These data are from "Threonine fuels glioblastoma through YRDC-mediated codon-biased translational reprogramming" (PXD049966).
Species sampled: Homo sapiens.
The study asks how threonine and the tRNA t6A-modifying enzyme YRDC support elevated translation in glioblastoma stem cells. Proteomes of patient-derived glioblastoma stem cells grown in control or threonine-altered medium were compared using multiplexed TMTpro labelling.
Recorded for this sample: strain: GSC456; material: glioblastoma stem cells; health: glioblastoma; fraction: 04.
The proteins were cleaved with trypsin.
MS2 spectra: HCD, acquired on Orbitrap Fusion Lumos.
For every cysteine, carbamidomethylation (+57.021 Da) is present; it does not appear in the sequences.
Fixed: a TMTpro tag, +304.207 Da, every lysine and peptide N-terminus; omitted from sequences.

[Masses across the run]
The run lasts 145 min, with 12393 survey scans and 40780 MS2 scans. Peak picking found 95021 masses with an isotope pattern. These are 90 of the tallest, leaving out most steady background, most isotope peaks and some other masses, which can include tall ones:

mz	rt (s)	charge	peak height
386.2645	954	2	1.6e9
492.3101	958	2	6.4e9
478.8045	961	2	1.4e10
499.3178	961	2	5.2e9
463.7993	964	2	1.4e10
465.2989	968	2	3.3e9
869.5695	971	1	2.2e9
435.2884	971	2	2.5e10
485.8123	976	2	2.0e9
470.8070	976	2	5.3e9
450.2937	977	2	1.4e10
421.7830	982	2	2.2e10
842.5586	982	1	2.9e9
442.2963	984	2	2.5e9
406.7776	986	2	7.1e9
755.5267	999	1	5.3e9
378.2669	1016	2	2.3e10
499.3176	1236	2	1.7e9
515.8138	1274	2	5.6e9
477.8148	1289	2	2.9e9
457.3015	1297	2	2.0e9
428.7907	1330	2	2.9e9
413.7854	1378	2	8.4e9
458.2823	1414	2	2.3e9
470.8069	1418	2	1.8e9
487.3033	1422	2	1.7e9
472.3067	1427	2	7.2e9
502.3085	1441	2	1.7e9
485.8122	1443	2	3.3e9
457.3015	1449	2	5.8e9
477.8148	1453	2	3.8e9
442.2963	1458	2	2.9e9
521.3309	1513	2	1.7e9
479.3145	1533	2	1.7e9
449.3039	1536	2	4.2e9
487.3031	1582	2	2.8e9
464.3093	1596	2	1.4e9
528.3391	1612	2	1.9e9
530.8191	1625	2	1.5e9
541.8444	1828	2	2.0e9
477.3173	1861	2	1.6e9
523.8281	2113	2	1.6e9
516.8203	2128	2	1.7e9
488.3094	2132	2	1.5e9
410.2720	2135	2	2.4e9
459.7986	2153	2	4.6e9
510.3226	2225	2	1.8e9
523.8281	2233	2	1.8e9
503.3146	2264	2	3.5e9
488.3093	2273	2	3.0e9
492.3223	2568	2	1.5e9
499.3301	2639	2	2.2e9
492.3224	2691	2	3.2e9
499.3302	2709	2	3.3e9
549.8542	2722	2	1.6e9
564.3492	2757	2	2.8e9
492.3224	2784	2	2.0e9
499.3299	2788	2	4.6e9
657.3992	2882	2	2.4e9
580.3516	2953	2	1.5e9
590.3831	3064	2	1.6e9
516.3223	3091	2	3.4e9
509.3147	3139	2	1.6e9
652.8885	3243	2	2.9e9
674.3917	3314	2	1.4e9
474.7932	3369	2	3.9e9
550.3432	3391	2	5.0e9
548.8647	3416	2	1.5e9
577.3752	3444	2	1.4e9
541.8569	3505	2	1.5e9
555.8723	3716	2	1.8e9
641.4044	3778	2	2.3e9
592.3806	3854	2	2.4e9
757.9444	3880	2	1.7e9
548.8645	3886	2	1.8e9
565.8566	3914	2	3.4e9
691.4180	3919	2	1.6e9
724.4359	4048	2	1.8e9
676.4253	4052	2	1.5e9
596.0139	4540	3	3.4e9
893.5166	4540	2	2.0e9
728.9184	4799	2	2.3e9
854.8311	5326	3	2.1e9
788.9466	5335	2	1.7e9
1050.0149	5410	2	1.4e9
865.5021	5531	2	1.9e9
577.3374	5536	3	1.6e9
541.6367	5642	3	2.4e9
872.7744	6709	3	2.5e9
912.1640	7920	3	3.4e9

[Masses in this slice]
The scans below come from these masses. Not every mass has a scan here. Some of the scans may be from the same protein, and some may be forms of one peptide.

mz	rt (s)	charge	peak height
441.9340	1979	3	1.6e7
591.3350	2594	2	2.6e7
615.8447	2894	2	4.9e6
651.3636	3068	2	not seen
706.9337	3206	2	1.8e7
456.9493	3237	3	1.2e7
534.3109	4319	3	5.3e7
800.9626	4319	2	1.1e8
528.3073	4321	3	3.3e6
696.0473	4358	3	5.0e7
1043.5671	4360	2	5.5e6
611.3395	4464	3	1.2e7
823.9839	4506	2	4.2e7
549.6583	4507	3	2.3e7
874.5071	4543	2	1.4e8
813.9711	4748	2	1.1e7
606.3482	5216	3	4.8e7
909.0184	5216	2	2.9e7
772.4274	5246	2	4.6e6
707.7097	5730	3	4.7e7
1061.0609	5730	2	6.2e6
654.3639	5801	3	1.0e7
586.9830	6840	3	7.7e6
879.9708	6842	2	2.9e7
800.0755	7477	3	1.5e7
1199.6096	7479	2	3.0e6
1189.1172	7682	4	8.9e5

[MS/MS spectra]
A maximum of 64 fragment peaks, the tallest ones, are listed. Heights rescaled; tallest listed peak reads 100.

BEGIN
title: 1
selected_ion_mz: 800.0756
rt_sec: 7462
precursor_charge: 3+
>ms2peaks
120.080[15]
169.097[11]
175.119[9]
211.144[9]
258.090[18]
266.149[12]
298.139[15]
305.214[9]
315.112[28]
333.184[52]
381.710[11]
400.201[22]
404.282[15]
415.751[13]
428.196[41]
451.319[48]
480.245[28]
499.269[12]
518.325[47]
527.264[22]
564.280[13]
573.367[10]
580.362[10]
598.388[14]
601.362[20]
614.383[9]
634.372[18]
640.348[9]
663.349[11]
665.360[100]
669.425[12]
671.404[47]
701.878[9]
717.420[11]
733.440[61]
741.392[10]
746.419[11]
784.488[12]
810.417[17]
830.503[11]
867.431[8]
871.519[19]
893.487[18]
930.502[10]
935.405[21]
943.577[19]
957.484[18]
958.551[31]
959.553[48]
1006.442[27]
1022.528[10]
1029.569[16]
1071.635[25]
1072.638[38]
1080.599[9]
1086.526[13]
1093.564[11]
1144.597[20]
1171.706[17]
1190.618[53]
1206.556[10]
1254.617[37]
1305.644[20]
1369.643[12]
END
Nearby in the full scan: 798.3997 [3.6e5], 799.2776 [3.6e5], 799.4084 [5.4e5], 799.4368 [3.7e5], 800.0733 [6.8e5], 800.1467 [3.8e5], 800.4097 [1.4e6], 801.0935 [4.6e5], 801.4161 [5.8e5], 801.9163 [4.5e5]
Assignments: 665.360 b3, 1190.618 y10-CH4SO, 518.325 b2, 1254.617 y10, 480.245 internal-PPAVD, 1144.597 b8, 601.362 b3-CH4SO, 1305.644 y11-CH4SO, 893.487 y7-CH4SO, 957.484 y7, 810.417 y6, 1029.569 b7, 120.080 imm. F, 298.139 internal-PAE, 404.282 b1, 564.280 y4, 1086.526 y8, 266.149 internal-PPA, 1369.643 y11, 746.419 y6-CH4SO, 663.349 y5, 1093.564 y9-CH4SO, 1022.528 y8-CH4SO, 930.502 b6, 1080.599 b8-CH4SO, 305.214 cleaved tag, 175.119 y1, 867.431 y15 2+
Top hit: VNM(+15.99)PPAVDPAEFFVLM(+15.99)ER (firm)
Source protein: Small ribosomal subunit protein mS26 (MRPS26, Q9BYN8)
Likely interfering peptide: VQGGALEDSQLVAGVAFK, 3+, precursor 799.79. Ions: 451.319 y1, 598.388 y2, 669.425 y3, 717.420 b5, 830.503 b6, 959.553 b7

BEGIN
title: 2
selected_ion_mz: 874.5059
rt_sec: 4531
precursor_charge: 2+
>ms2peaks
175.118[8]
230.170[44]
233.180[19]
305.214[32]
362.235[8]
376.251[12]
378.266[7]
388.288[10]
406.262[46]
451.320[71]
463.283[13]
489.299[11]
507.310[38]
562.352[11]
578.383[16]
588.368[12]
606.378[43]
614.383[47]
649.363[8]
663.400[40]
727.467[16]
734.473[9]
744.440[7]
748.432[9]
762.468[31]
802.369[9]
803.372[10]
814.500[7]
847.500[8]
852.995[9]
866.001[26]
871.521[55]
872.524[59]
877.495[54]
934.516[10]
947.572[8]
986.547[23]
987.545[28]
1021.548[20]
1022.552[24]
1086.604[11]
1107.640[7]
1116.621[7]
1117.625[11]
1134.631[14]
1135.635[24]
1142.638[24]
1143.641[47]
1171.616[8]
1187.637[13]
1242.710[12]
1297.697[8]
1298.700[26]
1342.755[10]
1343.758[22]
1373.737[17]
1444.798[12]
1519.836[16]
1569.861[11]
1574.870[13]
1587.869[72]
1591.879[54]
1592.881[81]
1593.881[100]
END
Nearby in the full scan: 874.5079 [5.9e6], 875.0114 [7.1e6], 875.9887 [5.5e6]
Assignments: 451.320 y1, 872.524 y5 iso1, 871.521 y5, 877.495 b6, 614.383 y2, 406.262 b1, 606.378 b3, 663.400 b4, 507.310 b2, 305.214 cleaved tag, 762.468 b5, 987.545 y6 iso1, 866.001 p-NH3 2+, 1142.638 y8, 1022.552 b8 iso1, 986.547 y6, 1021.548 b8, 727.467 y3, 578.383 a3, 1134.631 b9, 588.368 b3-H2O, 489.299 b2-H2O, 1342.755 y10, 934.516 b7, 734.473 a5, 1297.697 b10, 1116.621 b9-H2O, 378.266 a1, 814.500 y4
Top hit: TTVGVDGSLYK (firm)
Source protein: Hexokinase-1 (HK1, P19367)
Likely interfering peptide: ASVTVGGEQISAIGR, 2+, precursor 875.00. Ions: 175.118 y1, 463.283 b2, 562.352 b3, 744.440 y7, 1187.637 y12, 1373.737 y14, 1574.870 b14

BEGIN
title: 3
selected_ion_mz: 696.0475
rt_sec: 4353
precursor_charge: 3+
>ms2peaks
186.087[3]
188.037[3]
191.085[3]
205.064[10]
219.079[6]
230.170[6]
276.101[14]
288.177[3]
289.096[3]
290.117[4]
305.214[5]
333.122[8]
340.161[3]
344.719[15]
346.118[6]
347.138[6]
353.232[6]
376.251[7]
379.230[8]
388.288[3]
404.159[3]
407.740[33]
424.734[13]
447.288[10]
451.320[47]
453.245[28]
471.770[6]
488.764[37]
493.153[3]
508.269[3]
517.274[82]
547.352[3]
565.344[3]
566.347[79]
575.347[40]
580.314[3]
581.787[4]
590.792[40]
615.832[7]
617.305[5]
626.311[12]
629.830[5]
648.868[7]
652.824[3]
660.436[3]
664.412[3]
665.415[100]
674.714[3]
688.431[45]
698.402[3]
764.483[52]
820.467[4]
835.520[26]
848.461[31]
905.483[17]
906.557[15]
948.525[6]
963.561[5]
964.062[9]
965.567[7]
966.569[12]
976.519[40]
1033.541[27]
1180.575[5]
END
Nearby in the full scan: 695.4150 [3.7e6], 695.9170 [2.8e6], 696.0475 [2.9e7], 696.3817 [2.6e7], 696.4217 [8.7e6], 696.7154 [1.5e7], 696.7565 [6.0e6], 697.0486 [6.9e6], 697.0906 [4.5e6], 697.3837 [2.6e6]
Assignments: 665.415 y3, 566.347 y2, 764.483 y4, 451.320 y1, 688.431 b4, 575.347 b3, 976.519 b7, 848.461 b5, 1033.541 b8, 835.520 y5, 905.483 b6, 906.557 y6, 276.101 internal-AGM(+15.99), 205.064 internal-GM(+15.99), 447.288 b2, 333.122 internal-GAGM(+15.99), 376.251 b1, 219.079 internal-M(+15.99)A, 346.118 internal-CGAG, 347.138 internal-AGM(+15.99)A, 948.525 a7, 305.214 cleaved tag, 1180.575 b9, 290.117 internal-M(+15.99)AA, 820.467 a5, 660.436 a4, 186.087 internal-GAG, 289.096 internal-CGA, 191.085 internal-M(+15.99)A-CO, 547.352 a3, 674.714 p-CH4SO 3+
Top hit: AAQLCGAGM(+15.99)AAVVDK (firm)
Source protein: Hexokinase-1 (HK1, P19367)

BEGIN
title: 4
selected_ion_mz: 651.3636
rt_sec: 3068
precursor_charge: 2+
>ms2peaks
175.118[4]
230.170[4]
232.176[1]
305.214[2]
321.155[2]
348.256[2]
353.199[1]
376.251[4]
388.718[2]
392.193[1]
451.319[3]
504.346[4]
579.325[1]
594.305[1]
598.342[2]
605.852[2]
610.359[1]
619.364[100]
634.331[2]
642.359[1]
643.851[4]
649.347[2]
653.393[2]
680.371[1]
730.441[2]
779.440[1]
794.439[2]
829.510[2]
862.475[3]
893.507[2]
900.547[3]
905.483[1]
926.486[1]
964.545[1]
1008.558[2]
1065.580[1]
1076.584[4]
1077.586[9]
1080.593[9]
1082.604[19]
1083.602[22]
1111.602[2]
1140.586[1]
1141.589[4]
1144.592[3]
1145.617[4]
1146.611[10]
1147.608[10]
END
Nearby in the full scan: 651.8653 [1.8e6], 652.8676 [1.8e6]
Assignments: 619.364 p-CH4SO 2+, 376.251 b1, 175.118 y1, 862.475 y8-CH4SO, 900.547 b7-CH4SO, 730.441 b5-CH4SO, 794.439 b5, 829.510 b6-CH4SO, 305.214 cleaved tag, 321.155 y2-NH3, 348.256 a1, 893.507 b6, 579.325 y5, 964.545 b7, 680.371 y6, 779.440 y7, 642.359 p-H2O 2+, 392.193 y3-NH3
Top hit: AM(+15.99)VTAVAYR (good)
Source protein: Hexokinase-1 (HK1, P19367) (or a close relative)

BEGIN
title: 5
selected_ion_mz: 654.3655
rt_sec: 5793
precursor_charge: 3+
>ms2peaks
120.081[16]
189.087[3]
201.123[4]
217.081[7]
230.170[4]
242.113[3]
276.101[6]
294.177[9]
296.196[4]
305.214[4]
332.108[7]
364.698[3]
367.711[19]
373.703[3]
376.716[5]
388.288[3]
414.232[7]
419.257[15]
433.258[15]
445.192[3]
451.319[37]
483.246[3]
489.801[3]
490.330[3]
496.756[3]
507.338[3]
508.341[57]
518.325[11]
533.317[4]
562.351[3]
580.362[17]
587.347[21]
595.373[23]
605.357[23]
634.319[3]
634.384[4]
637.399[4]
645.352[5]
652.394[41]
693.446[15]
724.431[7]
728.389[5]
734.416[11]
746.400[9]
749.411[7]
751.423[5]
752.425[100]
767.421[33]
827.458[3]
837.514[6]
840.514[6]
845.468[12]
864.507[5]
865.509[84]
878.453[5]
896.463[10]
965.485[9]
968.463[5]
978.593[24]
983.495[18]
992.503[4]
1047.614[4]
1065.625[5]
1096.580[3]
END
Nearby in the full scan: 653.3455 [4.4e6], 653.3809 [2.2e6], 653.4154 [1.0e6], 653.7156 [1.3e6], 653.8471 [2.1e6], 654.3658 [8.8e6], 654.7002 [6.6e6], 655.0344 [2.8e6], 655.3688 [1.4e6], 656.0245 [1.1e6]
Assignments: 752.425 b4, 865.509 b5, 508.341 y2, 652.394 y4, 451.319 y1, 767.421 y5, 978.593 b6, 595.373 y3, 605.357 b3, 587.347 b3-H2O, 983.495 y7, 120.081 imm. F, 419.257 b1, 734.416 b4-H2O, 518.325 b2, 896.463 y6, 965.485 y7-H2O, 217.081 internal-SE, 724.431 a4, 749.411 y5-H2O, 332.108 internal-SED, 837.514 a5, 878.453 y6-H2O, 1065.625 b7, 634.384 y4-H2O, 305.214 cleaved tag, 1047.614 b7-H2O, 201.123 internal-LS, 445.192 internal-LSED, 189.087 internal-SE-CO, 1096.580 y8, 490.330 a2, 483.246 y7-H2O 2+
Top hit: NVSFLLSEDGSGK (firm)
Source protein: Hexokinase-1 (HK1, P19367)

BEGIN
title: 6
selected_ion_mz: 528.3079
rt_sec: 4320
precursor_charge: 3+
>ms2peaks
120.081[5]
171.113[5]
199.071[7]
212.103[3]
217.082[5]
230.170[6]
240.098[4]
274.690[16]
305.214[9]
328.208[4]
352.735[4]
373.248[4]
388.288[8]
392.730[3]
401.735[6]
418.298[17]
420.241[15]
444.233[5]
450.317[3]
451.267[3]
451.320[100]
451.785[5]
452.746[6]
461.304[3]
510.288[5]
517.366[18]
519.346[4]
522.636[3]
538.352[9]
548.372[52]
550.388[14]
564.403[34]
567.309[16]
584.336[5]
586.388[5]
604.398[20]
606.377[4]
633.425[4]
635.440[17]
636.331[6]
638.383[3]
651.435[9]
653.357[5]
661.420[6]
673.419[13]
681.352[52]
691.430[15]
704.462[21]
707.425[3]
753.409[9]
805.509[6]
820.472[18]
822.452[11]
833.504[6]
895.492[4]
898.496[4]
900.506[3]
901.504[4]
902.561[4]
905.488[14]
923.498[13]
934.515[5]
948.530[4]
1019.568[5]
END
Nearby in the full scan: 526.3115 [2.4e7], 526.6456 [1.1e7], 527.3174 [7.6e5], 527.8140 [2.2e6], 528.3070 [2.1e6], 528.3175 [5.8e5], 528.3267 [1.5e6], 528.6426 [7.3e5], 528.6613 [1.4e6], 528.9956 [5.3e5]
Assignments: 451.320 y1, 681.352 b3, 704.462 y4, 567.309 b2, 420.241 b1, 550.388 y2, 305.214 cleaved tag, 805.509 y5, 653.357 a3, 451.785 y6 2+, 120.081 imm. F, 352.735 y4 2+, 902.561 y6, 633.425 y3, 522.636 p-NH3 3+
Top hit: DFNPTAT(-18.01)VK (tentative); DFNPT(-18.01)ATVK (speculative)
Too few site-determining ions to place the modification firmly.
Source protein: Hexokinase-1 (HK1, P19367), if the peptide is right

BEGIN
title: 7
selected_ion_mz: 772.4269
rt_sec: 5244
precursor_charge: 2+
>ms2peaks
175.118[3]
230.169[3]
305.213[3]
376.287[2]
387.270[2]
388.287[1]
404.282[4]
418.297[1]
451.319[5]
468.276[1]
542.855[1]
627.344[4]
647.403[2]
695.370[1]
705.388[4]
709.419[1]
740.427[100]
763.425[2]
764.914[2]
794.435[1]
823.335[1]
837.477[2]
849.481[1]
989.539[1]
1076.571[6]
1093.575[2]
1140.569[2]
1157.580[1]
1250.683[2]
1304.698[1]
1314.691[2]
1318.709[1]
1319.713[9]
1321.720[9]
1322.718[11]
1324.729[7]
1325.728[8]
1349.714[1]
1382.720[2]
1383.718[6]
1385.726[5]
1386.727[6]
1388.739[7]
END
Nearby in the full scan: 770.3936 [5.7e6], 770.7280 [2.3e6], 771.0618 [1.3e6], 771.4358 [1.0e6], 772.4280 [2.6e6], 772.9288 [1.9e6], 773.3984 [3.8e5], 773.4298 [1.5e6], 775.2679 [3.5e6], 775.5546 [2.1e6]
Assignments: 740.427 p-CH4SO 2+, 1076.571 y10-CH4SO, 404.282 b1, 305.213 cleaved tag, 175.118 y1, 1140.569 y10, 376.287 a1, 1093.575 b8-CH4SO, 763.425 p-H2O 2+, 387.270 y3, 1157.580 b8, 849.481 y7, 794.435 b5-CH4SO, 695.370 b4, 989.539 y9-CH4SO
Top hit: VSGM(+15.99)YLGELVR (tentative)
Source protein: Hexokinase-1 (HK1, P19367), if the peptide is right

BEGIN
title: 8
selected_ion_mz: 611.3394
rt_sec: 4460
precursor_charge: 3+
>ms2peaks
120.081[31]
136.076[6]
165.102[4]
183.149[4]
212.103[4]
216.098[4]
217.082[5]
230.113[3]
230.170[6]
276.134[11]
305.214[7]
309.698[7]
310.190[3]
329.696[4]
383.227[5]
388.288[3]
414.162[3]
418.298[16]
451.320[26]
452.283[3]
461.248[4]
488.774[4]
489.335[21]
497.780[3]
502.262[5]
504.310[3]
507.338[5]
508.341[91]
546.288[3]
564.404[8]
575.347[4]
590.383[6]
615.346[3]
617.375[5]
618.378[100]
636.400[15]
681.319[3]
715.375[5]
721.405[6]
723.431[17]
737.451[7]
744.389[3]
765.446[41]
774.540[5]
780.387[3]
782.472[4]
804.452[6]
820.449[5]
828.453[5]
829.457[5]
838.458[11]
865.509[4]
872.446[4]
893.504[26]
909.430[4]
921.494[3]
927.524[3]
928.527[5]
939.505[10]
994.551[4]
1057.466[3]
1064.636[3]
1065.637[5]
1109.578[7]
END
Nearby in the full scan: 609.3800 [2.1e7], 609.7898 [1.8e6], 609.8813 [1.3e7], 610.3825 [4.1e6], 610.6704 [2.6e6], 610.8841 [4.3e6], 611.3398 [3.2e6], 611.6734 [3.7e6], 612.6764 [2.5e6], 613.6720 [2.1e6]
Assignments: 618.378 b3, 508.341 y2, 765.446 b4, 120.081 imm. F, 451.320 y1, 893.504 b5, 489.335 b2, 723.431 y4, 418.298 b1, 636.400 y3, 838.458 y5, 276.134 internal-FQ, 939.505 y6, 737.451 a4, 1109.578 b7, 305.214 cleaved tag, 590.383 a3, 217.082 internal-TD, 820.449 y5-H2O, 865.509 a5, 994.551 b6, 212.103 internal-QT-H2O, 216.098 internal-SQ, 461.248 y6-H2O 2+, 230.113 internal-QT, 921.494 y6-H2O, 310.190 y3-NH3 2+
Top hit: LAEFQTDSQGK (firm)
Source protein: Dipeptidyl peptidase 9 (DPP9, Q86TI2)

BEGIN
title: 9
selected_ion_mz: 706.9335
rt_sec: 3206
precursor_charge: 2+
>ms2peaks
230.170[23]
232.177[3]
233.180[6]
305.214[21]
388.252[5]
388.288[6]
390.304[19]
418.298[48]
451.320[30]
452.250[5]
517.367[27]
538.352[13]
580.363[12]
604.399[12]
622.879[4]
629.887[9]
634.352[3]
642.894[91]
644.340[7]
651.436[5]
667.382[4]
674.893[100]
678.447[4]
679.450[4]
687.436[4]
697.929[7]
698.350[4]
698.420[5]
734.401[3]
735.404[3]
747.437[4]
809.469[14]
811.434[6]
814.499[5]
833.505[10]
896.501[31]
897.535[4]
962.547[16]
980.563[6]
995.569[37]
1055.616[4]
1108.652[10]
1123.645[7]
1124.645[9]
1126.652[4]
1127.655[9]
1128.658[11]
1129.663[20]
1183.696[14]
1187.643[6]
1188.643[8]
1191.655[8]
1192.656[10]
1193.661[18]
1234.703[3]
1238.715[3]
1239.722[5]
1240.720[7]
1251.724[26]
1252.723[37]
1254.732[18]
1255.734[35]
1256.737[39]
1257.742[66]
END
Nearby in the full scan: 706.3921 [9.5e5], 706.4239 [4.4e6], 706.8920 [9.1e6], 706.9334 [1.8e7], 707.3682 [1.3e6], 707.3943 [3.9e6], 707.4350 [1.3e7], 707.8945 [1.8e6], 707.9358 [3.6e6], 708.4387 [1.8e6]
Assignments: 418.298 b1, 995.569 y6, 896.501 y5, 451.320 y1, 517.367 b2, 305.214 cleaved tag, 390.304 a1, 962.547 b6, 809.469 y4, 604.399 b3, 580.363 y2, 833.505 b5, 697.929 p-H2O 2+, 698.420 p-NH3 2+, 687.436 b4-H2O
Top hit: IVSTQEK (tentative)
Source protein: Dipeptidyl peptidase 9 (DPP9, Q86TI2), if the peptide is right

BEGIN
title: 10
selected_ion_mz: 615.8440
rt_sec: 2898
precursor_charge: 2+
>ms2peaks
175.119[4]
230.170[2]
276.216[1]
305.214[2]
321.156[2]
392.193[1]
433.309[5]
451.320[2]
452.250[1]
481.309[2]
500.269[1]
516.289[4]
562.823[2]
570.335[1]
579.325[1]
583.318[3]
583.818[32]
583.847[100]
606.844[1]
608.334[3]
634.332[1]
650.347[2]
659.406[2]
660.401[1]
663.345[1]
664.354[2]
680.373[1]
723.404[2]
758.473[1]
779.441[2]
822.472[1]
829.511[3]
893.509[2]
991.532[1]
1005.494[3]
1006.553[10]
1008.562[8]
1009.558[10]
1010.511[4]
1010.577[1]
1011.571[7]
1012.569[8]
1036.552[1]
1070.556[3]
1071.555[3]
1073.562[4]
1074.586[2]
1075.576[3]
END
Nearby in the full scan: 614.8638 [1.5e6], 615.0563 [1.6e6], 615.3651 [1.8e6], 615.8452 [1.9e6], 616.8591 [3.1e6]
Compared with scan 4, the neutral mass is about 71.04 Da lighter. Shared peaks include scan 4's y1, y5, y6 and y7. Moved by the same mass: that scan's b5 to 723.404 (b4 here), b6 to 822.472 (b5 here), b7 to 893.509 (b6 here).
Assignments: 583.847 p-CH4SO 2+, 175.119 y1, 829.511 b6-CH4SO, 659.406 b4-CH4SO, 893.509 b6, 779.441 y7, 723.404 b4, 321.156 y2-NH3, 305.214 cleaved tag, 579.325 y5, 452.250 b1, 392.193 y3-NH3, 822.472 b5, 680.373 y6, 758.473 b5-CH4SO, 606.844 p-H2O 2+, 663.345 y6-NH3
Top hit: M(+15.99)VTAVAYR (good)
Source protein: Hexokinase-1 (HK1, P19367) (or a close relative)

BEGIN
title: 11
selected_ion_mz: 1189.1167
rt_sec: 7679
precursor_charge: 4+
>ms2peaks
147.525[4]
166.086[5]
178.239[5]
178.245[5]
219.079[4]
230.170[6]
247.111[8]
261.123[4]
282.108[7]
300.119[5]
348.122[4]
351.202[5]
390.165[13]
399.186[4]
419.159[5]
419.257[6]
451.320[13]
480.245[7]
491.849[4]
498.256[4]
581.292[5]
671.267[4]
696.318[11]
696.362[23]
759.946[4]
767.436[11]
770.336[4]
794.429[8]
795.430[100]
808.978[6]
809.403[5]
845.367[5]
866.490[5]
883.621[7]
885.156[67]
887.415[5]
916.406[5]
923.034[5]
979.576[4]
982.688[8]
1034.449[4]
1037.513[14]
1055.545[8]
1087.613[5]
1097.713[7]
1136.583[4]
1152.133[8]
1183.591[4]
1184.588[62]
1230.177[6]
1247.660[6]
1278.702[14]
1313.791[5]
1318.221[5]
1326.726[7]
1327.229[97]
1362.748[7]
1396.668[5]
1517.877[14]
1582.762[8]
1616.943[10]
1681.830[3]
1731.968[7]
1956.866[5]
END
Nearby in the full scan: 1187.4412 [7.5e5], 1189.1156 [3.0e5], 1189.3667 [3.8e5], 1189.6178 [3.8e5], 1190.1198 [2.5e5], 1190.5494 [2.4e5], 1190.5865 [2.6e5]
Assignments: -
Top hit: unknown

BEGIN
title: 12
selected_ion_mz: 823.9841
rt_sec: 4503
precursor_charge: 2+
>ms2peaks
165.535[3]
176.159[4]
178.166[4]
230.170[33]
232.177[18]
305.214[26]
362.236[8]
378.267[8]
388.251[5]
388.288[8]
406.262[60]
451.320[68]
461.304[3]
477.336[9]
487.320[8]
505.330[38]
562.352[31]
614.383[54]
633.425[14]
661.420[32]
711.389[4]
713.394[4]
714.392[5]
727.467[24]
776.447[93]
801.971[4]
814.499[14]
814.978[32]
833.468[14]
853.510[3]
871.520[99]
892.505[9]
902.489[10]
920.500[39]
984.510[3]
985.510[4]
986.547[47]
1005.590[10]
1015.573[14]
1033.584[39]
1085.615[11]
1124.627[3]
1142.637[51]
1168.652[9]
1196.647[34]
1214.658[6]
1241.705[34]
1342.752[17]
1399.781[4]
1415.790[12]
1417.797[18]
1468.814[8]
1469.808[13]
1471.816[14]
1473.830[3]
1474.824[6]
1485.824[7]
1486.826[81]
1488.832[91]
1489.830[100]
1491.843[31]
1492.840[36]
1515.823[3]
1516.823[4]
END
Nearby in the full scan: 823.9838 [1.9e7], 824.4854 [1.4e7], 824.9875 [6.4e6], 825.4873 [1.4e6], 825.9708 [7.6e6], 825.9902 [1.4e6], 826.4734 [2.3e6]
Against scan 2, the neutral mass is about 101.04 Da lighter. Shared peaks include scan 2's b1, y1, y2, y3, y4, y5, y6 and y8. Moved by the same mass: that scan's b3 to 505.330 (b2 here), b4 to 562.352 (b3 here), b5 to 661.420 (b4 here), b6 to 776.447 (b5 here), b7 to 833.468 (b6 here).
Assignments: 871.520 y5, 776.447 b5, 451.320 y1, 406.262 b1, 614.383 y2, 1142.637 y8, 986.547 y6, 920.500 b7, 1033.584 b8, 505.330 b2, 1196.647 b9, 1241.705 y9, 814.978 p-H2O 2+, 661.420 b4, 562.352 b3, 305.214 cleaved tag, 727.467 y3, 1015.573 b8-H2O, 833.468 b6, 814.499 y4, 633.425 a4, 1085.615 y7, 902.489 b7-H2O, 1005.590 a8, 892.505 a7, 477.336 a2, 1168.652 a9, 487.320 b2-H2O, 378.267 a1, 853.510 y5-H2O, 1124.627 y8-H2O
Top hit: TVGVDGSLYK (firm)
Source protein: Hexokinase-1 (HK1, P19367)

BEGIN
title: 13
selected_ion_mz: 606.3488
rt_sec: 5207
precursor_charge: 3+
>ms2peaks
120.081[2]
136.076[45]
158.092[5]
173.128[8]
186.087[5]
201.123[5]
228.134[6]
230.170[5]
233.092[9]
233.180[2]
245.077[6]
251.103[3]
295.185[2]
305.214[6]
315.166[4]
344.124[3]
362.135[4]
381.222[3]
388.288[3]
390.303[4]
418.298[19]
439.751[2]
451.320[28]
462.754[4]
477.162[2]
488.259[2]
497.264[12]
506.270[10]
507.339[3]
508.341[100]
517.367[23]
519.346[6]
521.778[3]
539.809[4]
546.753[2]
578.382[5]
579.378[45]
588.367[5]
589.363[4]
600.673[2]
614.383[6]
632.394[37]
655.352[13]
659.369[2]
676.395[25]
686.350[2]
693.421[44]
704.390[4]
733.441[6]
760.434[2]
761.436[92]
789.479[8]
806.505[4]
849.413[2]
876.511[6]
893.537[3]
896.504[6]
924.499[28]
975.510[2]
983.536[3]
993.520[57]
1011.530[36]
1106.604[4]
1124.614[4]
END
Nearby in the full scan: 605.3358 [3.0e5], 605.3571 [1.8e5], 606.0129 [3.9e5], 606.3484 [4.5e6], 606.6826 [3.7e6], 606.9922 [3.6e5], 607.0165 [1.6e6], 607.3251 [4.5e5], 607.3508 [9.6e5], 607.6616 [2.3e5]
Assignments: 508.341 y2, 761.436 b4, 993.520 b6-H2O, 579.378 y3, 136.076 imm. Y, 693.421 y4, 632.394 b3, 1011.530 b6, 451.320 y1, 924.499 b5, 676.395 y4-NH3, 517.367 b2, 418.298 b1, 233.092 internal-YS-H2O, 789.479 y5-NH3, 173.128 internal-SL-CO, 614.383 b3-H2O, 305.214 cleaved tag, 228.134 internal-LN, 245.077 internal-DE, 896.504 a5, 876.511 y6-NH3, 733.441 a4, 158.092 internal-NA-CO, 186.087 internal-NA, 201.123 internal-SL, 1106.604 b7-H2O, 390.303 a1, 1124.614 b7, 806.505 y5, 315.166 internal-SLN, 893.537 y6, 983.536 a6, 251.103 internal-YS, 600.673 p-NH3 3+
Top hit: LVDEYSLNAGK (firm)
Source protein: Hexokinase-1 (HK1, P19367)

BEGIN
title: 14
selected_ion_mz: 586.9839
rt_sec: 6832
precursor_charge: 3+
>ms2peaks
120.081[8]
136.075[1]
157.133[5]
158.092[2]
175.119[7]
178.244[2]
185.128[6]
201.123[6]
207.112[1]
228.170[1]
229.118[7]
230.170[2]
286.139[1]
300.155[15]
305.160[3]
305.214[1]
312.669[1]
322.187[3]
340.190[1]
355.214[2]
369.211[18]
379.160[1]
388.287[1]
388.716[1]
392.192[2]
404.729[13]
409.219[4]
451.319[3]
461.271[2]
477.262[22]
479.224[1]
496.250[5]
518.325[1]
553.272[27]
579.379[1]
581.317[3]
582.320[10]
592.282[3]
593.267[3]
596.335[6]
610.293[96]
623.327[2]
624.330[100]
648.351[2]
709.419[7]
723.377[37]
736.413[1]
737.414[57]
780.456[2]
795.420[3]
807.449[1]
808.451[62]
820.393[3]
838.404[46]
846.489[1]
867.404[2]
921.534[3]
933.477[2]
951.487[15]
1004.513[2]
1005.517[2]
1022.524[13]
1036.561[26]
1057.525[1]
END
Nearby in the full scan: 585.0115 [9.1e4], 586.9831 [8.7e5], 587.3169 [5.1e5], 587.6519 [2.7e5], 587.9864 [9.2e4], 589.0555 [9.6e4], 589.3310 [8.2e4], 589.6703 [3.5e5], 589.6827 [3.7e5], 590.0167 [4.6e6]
Assignments: 624.330 b3, 610.293 y6, 808.451 b5, 737.414 b4, 838.404 y8, 723.377 y7, 553.272 y5, 1036.561 b7, 477.262 b2, 300.155 internal-ALD, 951.487 y9, 1022.524 y10, 120.081 imm. F, 709.419 a4, 229.118 internal-LD, 175.119 y1, 201.123 internal-LD-CO, 596.335 a3, 185.128 internal-IA, 496.250 y4, 157.133 internal-IA-CO, 409.219 y3, 921.534 b6, 820.393 y8-H2O, 305.160 y2-NH3, 593.267 y6-NH3, 592.282 y6-H2O, 322.187 y2, 933.477 y9-H2O, 780.456 a5, 158.092 y1-NH3, 392.192 y3-NH3, 1004.513 y10-H2O, 305.214 cleaved tag, 286.139 internal-DLG, 379.160 internal-GSSF, 479.224 y4-NH3
Top hit: GDFIALDLGGSSFR (firm)
Source protein: Hexokinase-1 (HK1, P19367)

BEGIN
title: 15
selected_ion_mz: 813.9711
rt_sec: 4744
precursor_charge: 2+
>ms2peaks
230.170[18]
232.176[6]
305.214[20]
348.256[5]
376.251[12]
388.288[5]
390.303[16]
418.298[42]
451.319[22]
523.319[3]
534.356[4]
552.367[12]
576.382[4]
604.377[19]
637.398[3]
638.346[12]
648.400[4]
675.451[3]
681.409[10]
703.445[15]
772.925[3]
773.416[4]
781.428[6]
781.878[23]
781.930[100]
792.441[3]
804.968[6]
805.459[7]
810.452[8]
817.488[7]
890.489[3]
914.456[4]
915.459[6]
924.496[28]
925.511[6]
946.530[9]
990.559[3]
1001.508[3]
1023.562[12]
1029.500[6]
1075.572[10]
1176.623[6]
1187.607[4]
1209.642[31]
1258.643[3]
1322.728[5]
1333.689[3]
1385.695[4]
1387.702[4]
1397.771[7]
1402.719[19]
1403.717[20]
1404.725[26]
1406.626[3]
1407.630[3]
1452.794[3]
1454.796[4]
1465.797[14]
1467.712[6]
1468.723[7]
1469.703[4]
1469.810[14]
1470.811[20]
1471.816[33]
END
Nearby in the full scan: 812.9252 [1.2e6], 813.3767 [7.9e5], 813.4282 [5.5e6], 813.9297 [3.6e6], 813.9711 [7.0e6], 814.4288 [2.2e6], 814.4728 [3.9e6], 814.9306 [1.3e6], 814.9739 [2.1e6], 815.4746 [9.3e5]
Assignments: 418.298 b1, 1209.642 y7, 924.496 y5, 451.319 y1, 305.214 cleaved tag, 604.377 b2, 390.303 a1, 703.445 b3, 1023.562 y6, 552.367 y2, 1075.572 b6, 681.409 y3, 946.530 b5, 810.452 y4, 817.488 b4, 805.459 p-NH3 2+, 1176.623 b7, 804.968 p-H2O 2+, 576.382 a2, 534.356 y2-H2O, 675.451 a3, 792.441 y4-H2O
Top hit: IWVNEETK (firm)
Source protein: Dipeptidyl peptidase 9 (DPP9, Q86TI2)

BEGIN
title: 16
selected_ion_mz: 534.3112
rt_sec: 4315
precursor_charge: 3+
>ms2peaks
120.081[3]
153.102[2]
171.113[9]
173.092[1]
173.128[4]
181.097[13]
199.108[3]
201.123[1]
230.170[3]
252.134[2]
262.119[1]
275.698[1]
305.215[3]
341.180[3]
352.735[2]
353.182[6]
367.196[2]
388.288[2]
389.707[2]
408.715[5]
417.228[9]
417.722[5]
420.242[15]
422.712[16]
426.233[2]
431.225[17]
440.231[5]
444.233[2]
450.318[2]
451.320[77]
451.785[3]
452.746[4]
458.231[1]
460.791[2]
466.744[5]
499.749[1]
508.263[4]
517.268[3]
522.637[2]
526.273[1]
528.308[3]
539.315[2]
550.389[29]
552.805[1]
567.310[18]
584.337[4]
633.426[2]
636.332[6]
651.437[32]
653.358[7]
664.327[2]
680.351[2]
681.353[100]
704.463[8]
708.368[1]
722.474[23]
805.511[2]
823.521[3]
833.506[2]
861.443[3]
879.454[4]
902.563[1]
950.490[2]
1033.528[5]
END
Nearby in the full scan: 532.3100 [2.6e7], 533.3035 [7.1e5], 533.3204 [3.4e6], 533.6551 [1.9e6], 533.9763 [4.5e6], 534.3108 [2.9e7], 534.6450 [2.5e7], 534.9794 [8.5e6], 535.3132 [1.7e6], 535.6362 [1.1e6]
Assignments: 681.353 b3, 451.320 y1, 651.437 y3, 550.389 y2, 722.474 y4, 567.310 b2, 420.242 b1, 181.097 internal-PT-H2O, 171.113 internal-PT-CO, 704.463 y4-H2O, 653.358 a3, 1033.528 b7-H2O, 173.128 internal-TV-CO, 879.454 b5, 199.108 internal-PT, 823.521 y5, 451.785 y6-H2O 2+, 120.081 imm. F, 861.443 b5-H2O, 305.215 cleaved tag, 528.308 p-H2O 3+, 950.490 b6, 805.511 y5-H2O, 664.327 b3-NH3, 352.735 y4-H2O 2+, 539.315 a2, 460.791 y6 2+, 633.426 y3-H2O, 262.119 internal-FN, 275.698 y2 2+, 173.092 internal-TA, 902.563 y6-H2O, 201.123 internal-TV
Top hit: DFNPTATVK (firm)
Source protein: Hexokinase-1 (HK1, P19367)

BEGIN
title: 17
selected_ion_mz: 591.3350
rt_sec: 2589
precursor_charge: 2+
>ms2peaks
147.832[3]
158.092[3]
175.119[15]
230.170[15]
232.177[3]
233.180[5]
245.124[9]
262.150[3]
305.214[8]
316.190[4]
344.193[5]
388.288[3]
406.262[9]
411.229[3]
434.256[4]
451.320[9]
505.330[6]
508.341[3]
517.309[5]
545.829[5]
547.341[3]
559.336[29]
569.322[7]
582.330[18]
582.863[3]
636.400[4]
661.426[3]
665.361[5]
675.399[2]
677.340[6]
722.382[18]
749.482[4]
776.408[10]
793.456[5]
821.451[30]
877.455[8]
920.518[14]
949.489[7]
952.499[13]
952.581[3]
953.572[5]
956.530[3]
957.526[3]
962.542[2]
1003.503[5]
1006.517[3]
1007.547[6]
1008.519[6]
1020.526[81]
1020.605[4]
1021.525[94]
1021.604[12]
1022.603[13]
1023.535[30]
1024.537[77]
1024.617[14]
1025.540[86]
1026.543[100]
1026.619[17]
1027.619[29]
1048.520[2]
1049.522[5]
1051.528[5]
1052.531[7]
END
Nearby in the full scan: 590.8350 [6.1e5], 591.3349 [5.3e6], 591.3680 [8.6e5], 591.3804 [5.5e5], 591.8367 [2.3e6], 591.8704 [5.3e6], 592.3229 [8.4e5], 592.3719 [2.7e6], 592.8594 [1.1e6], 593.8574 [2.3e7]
Assignments: 821.451 b5, 722.382 b4, 582.330 p-H2O 2+, 175.119 y1, 920.518 b6, 776.408 y7, 245.124 y2-NH3, 406.262 b1, 305.214 cleaved tag, 1007.547 b7, 677.340 y6, 505.330 b2, 665.361 b3, 344.193 y3-NH3, 793.456 a5, 517.309 y5, 158.092 y1-NH3, 262.150 y2
Top hit: TVCGVVSR (firm)
Source protein: Hexokinase-1 (HK1, P19367)

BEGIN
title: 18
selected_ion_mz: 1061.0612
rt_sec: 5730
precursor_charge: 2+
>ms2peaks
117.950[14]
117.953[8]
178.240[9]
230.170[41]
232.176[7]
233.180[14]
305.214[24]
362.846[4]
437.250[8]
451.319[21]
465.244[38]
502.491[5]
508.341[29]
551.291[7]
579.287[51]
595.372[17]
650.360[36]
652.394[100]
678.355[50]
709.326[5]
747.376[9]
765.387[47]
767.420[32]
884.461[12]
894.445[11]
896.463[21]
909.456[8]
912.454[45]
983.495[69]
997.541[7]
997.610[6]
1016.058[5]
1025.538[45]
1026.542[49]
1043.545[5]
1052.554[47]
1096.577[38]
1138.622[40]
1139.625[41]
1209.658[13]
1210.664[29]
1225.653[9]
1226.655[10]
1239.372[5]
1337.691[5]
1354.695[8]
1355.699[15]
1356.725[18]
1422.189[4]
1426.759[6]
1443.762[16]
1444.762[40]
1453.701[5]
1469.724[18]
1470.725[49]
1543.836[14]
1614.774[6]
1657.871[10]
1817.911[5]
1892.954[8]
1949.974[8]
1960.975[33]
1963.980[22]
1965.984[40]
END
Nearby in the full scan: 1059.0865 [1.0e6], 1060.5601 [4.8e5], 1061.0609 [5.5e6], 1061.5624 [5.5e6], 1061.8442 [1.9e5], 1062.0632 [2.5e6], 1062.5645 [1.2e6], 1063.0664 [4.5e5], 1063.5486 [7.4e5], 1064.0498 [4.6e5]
Relative to scan 5, the neutral mass is about 160.03 Da heavier. The peaks in common include that scan's y1, y2, y3, y4, y5, y6, y7 and y8. Moved by the same mass: scan 5's b1 to 579.287 (b2 here), b2 to 678.355 (b3 here), b3 to 765.387 (b4 here), b4 to 912.454 (b5 here), b5 to 1025.538 (b6 here).
Assignments: 652.394 y4, 983.495 y7, 579.287 b2, 678.355 b3, 1026.542 b6 iso1, 765.387 b4, 1052.554 p-NH3 2+, 1025.538 b6, 912.454 b5, 1139.625 b7 iso1, 1138.622 b7, 1096.577 y8, 465.244 b1, 650.360 a3, 767.420 y5, 508.341 y2, 305.214 cleaved tag, 451.319 y1, 896.463 y6, 1356.725 y10, 1469.724 b10, 595.372 y3, 1443.762 y11, 1209.658 y9, 884.461 a5, 894.445 b5-H2O, 1226.655 b8 iso1, 1225.653 b8, 747.376 b4-H2O, 437.250 a1, 1354.695 b9, 997.541 a6, 551.291 a2
Top hit: CNVSFLLSEDGSGK (firm)
Source protein: Hexokinase-1 (HK1, P19367)

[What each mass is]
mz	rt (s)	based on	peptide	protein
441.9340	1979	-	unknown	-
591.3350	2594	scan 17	TVCGVVSR	HK1
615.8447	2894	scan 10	M(+15.99)VTAVAYR	HK1 (or a close relative)
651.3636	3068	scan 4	AM(+15.99)VTAVAYR	HK1 (or a close relative)
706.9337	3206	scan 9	IVSTQEK (uncertain)	DPP9, if the peptide is right
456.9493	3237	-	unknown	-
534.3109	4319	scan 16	DFNPTATVK	HK1
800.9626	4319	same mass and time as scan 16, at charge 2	DFNPTATVK	HK1
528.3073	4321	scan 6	DFNPTAT(-18.01)VK (only a guess)	HK1, if the peptide is right
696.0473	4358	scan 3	AAQLCGAGM(+15.99)AAVVDK	HK1
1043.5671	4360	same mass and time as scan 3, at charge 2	AAQLCGAGM(+15.99)AAVVDK	HK1
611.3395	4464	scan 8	LAEFQTDSQGK	DPP9
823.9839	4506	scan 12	TVGVDGSLYK	HK1
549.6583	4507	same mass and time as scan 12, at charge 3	TVGVDGSLYK	HK1
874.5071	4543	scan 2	TTVGVDGSLYK	HK1
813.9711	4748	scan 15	IWVNEETK	DPP9
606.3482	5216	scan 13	LVDEYSLNAGK	HK1
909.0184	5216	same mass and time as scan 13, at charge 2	LVDEYSLNAGK	HK1
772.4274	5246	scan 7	VSGM(+15.99)YLGELVR (uncertain)	HK1, if the peptide is right
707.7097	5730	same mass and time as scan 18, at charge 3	CNVSFLLSEDGSGK	HK1
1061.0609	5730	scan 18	CNVSFLLSEDGSGK	HK1
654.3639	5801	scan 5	NVSFLLSEDGSGK	HK1
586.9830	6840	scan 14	GDFIALDLGGSSFR	HK1
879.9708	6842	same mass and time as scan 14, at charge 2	GDFIALDLGGSSFR	HK1
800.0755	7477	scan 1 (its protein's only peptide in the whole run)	VNM(+15.99)PPAVDPAEFFVLM(+15.99)ER	MRPS26 (rests on one peptide)
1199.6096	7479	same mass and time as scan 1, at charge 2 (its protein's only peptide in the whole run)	VNM(+15.99)PPAVDPAEFFVLM(+15.99)ER	MRPS26 (rests on one peptide)
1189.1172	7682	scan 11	unknown	-

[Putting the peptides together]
- Scans 2, 3, 4, 5, 10, 12, 13, 14, 16, 17 and 18: 11 peptides of Hexokinase-1 (HK1, P19367). These scans cover residues 54-62, 78-91, 408-418, 454-462, 728-738, 821-828, 830-844 and 886-899 of its 917 residues. 2 of the peptides could also come from a close relative. Scans 6 and 7 may belong here too.
- Scans 8 and 15: 2 peptides of Dipeptidyl peptidase 9 (DPP9, Q86TI2). These scans cover residues 319-329 and 504-511 of its 863 residues. Scan 9 may belong here too.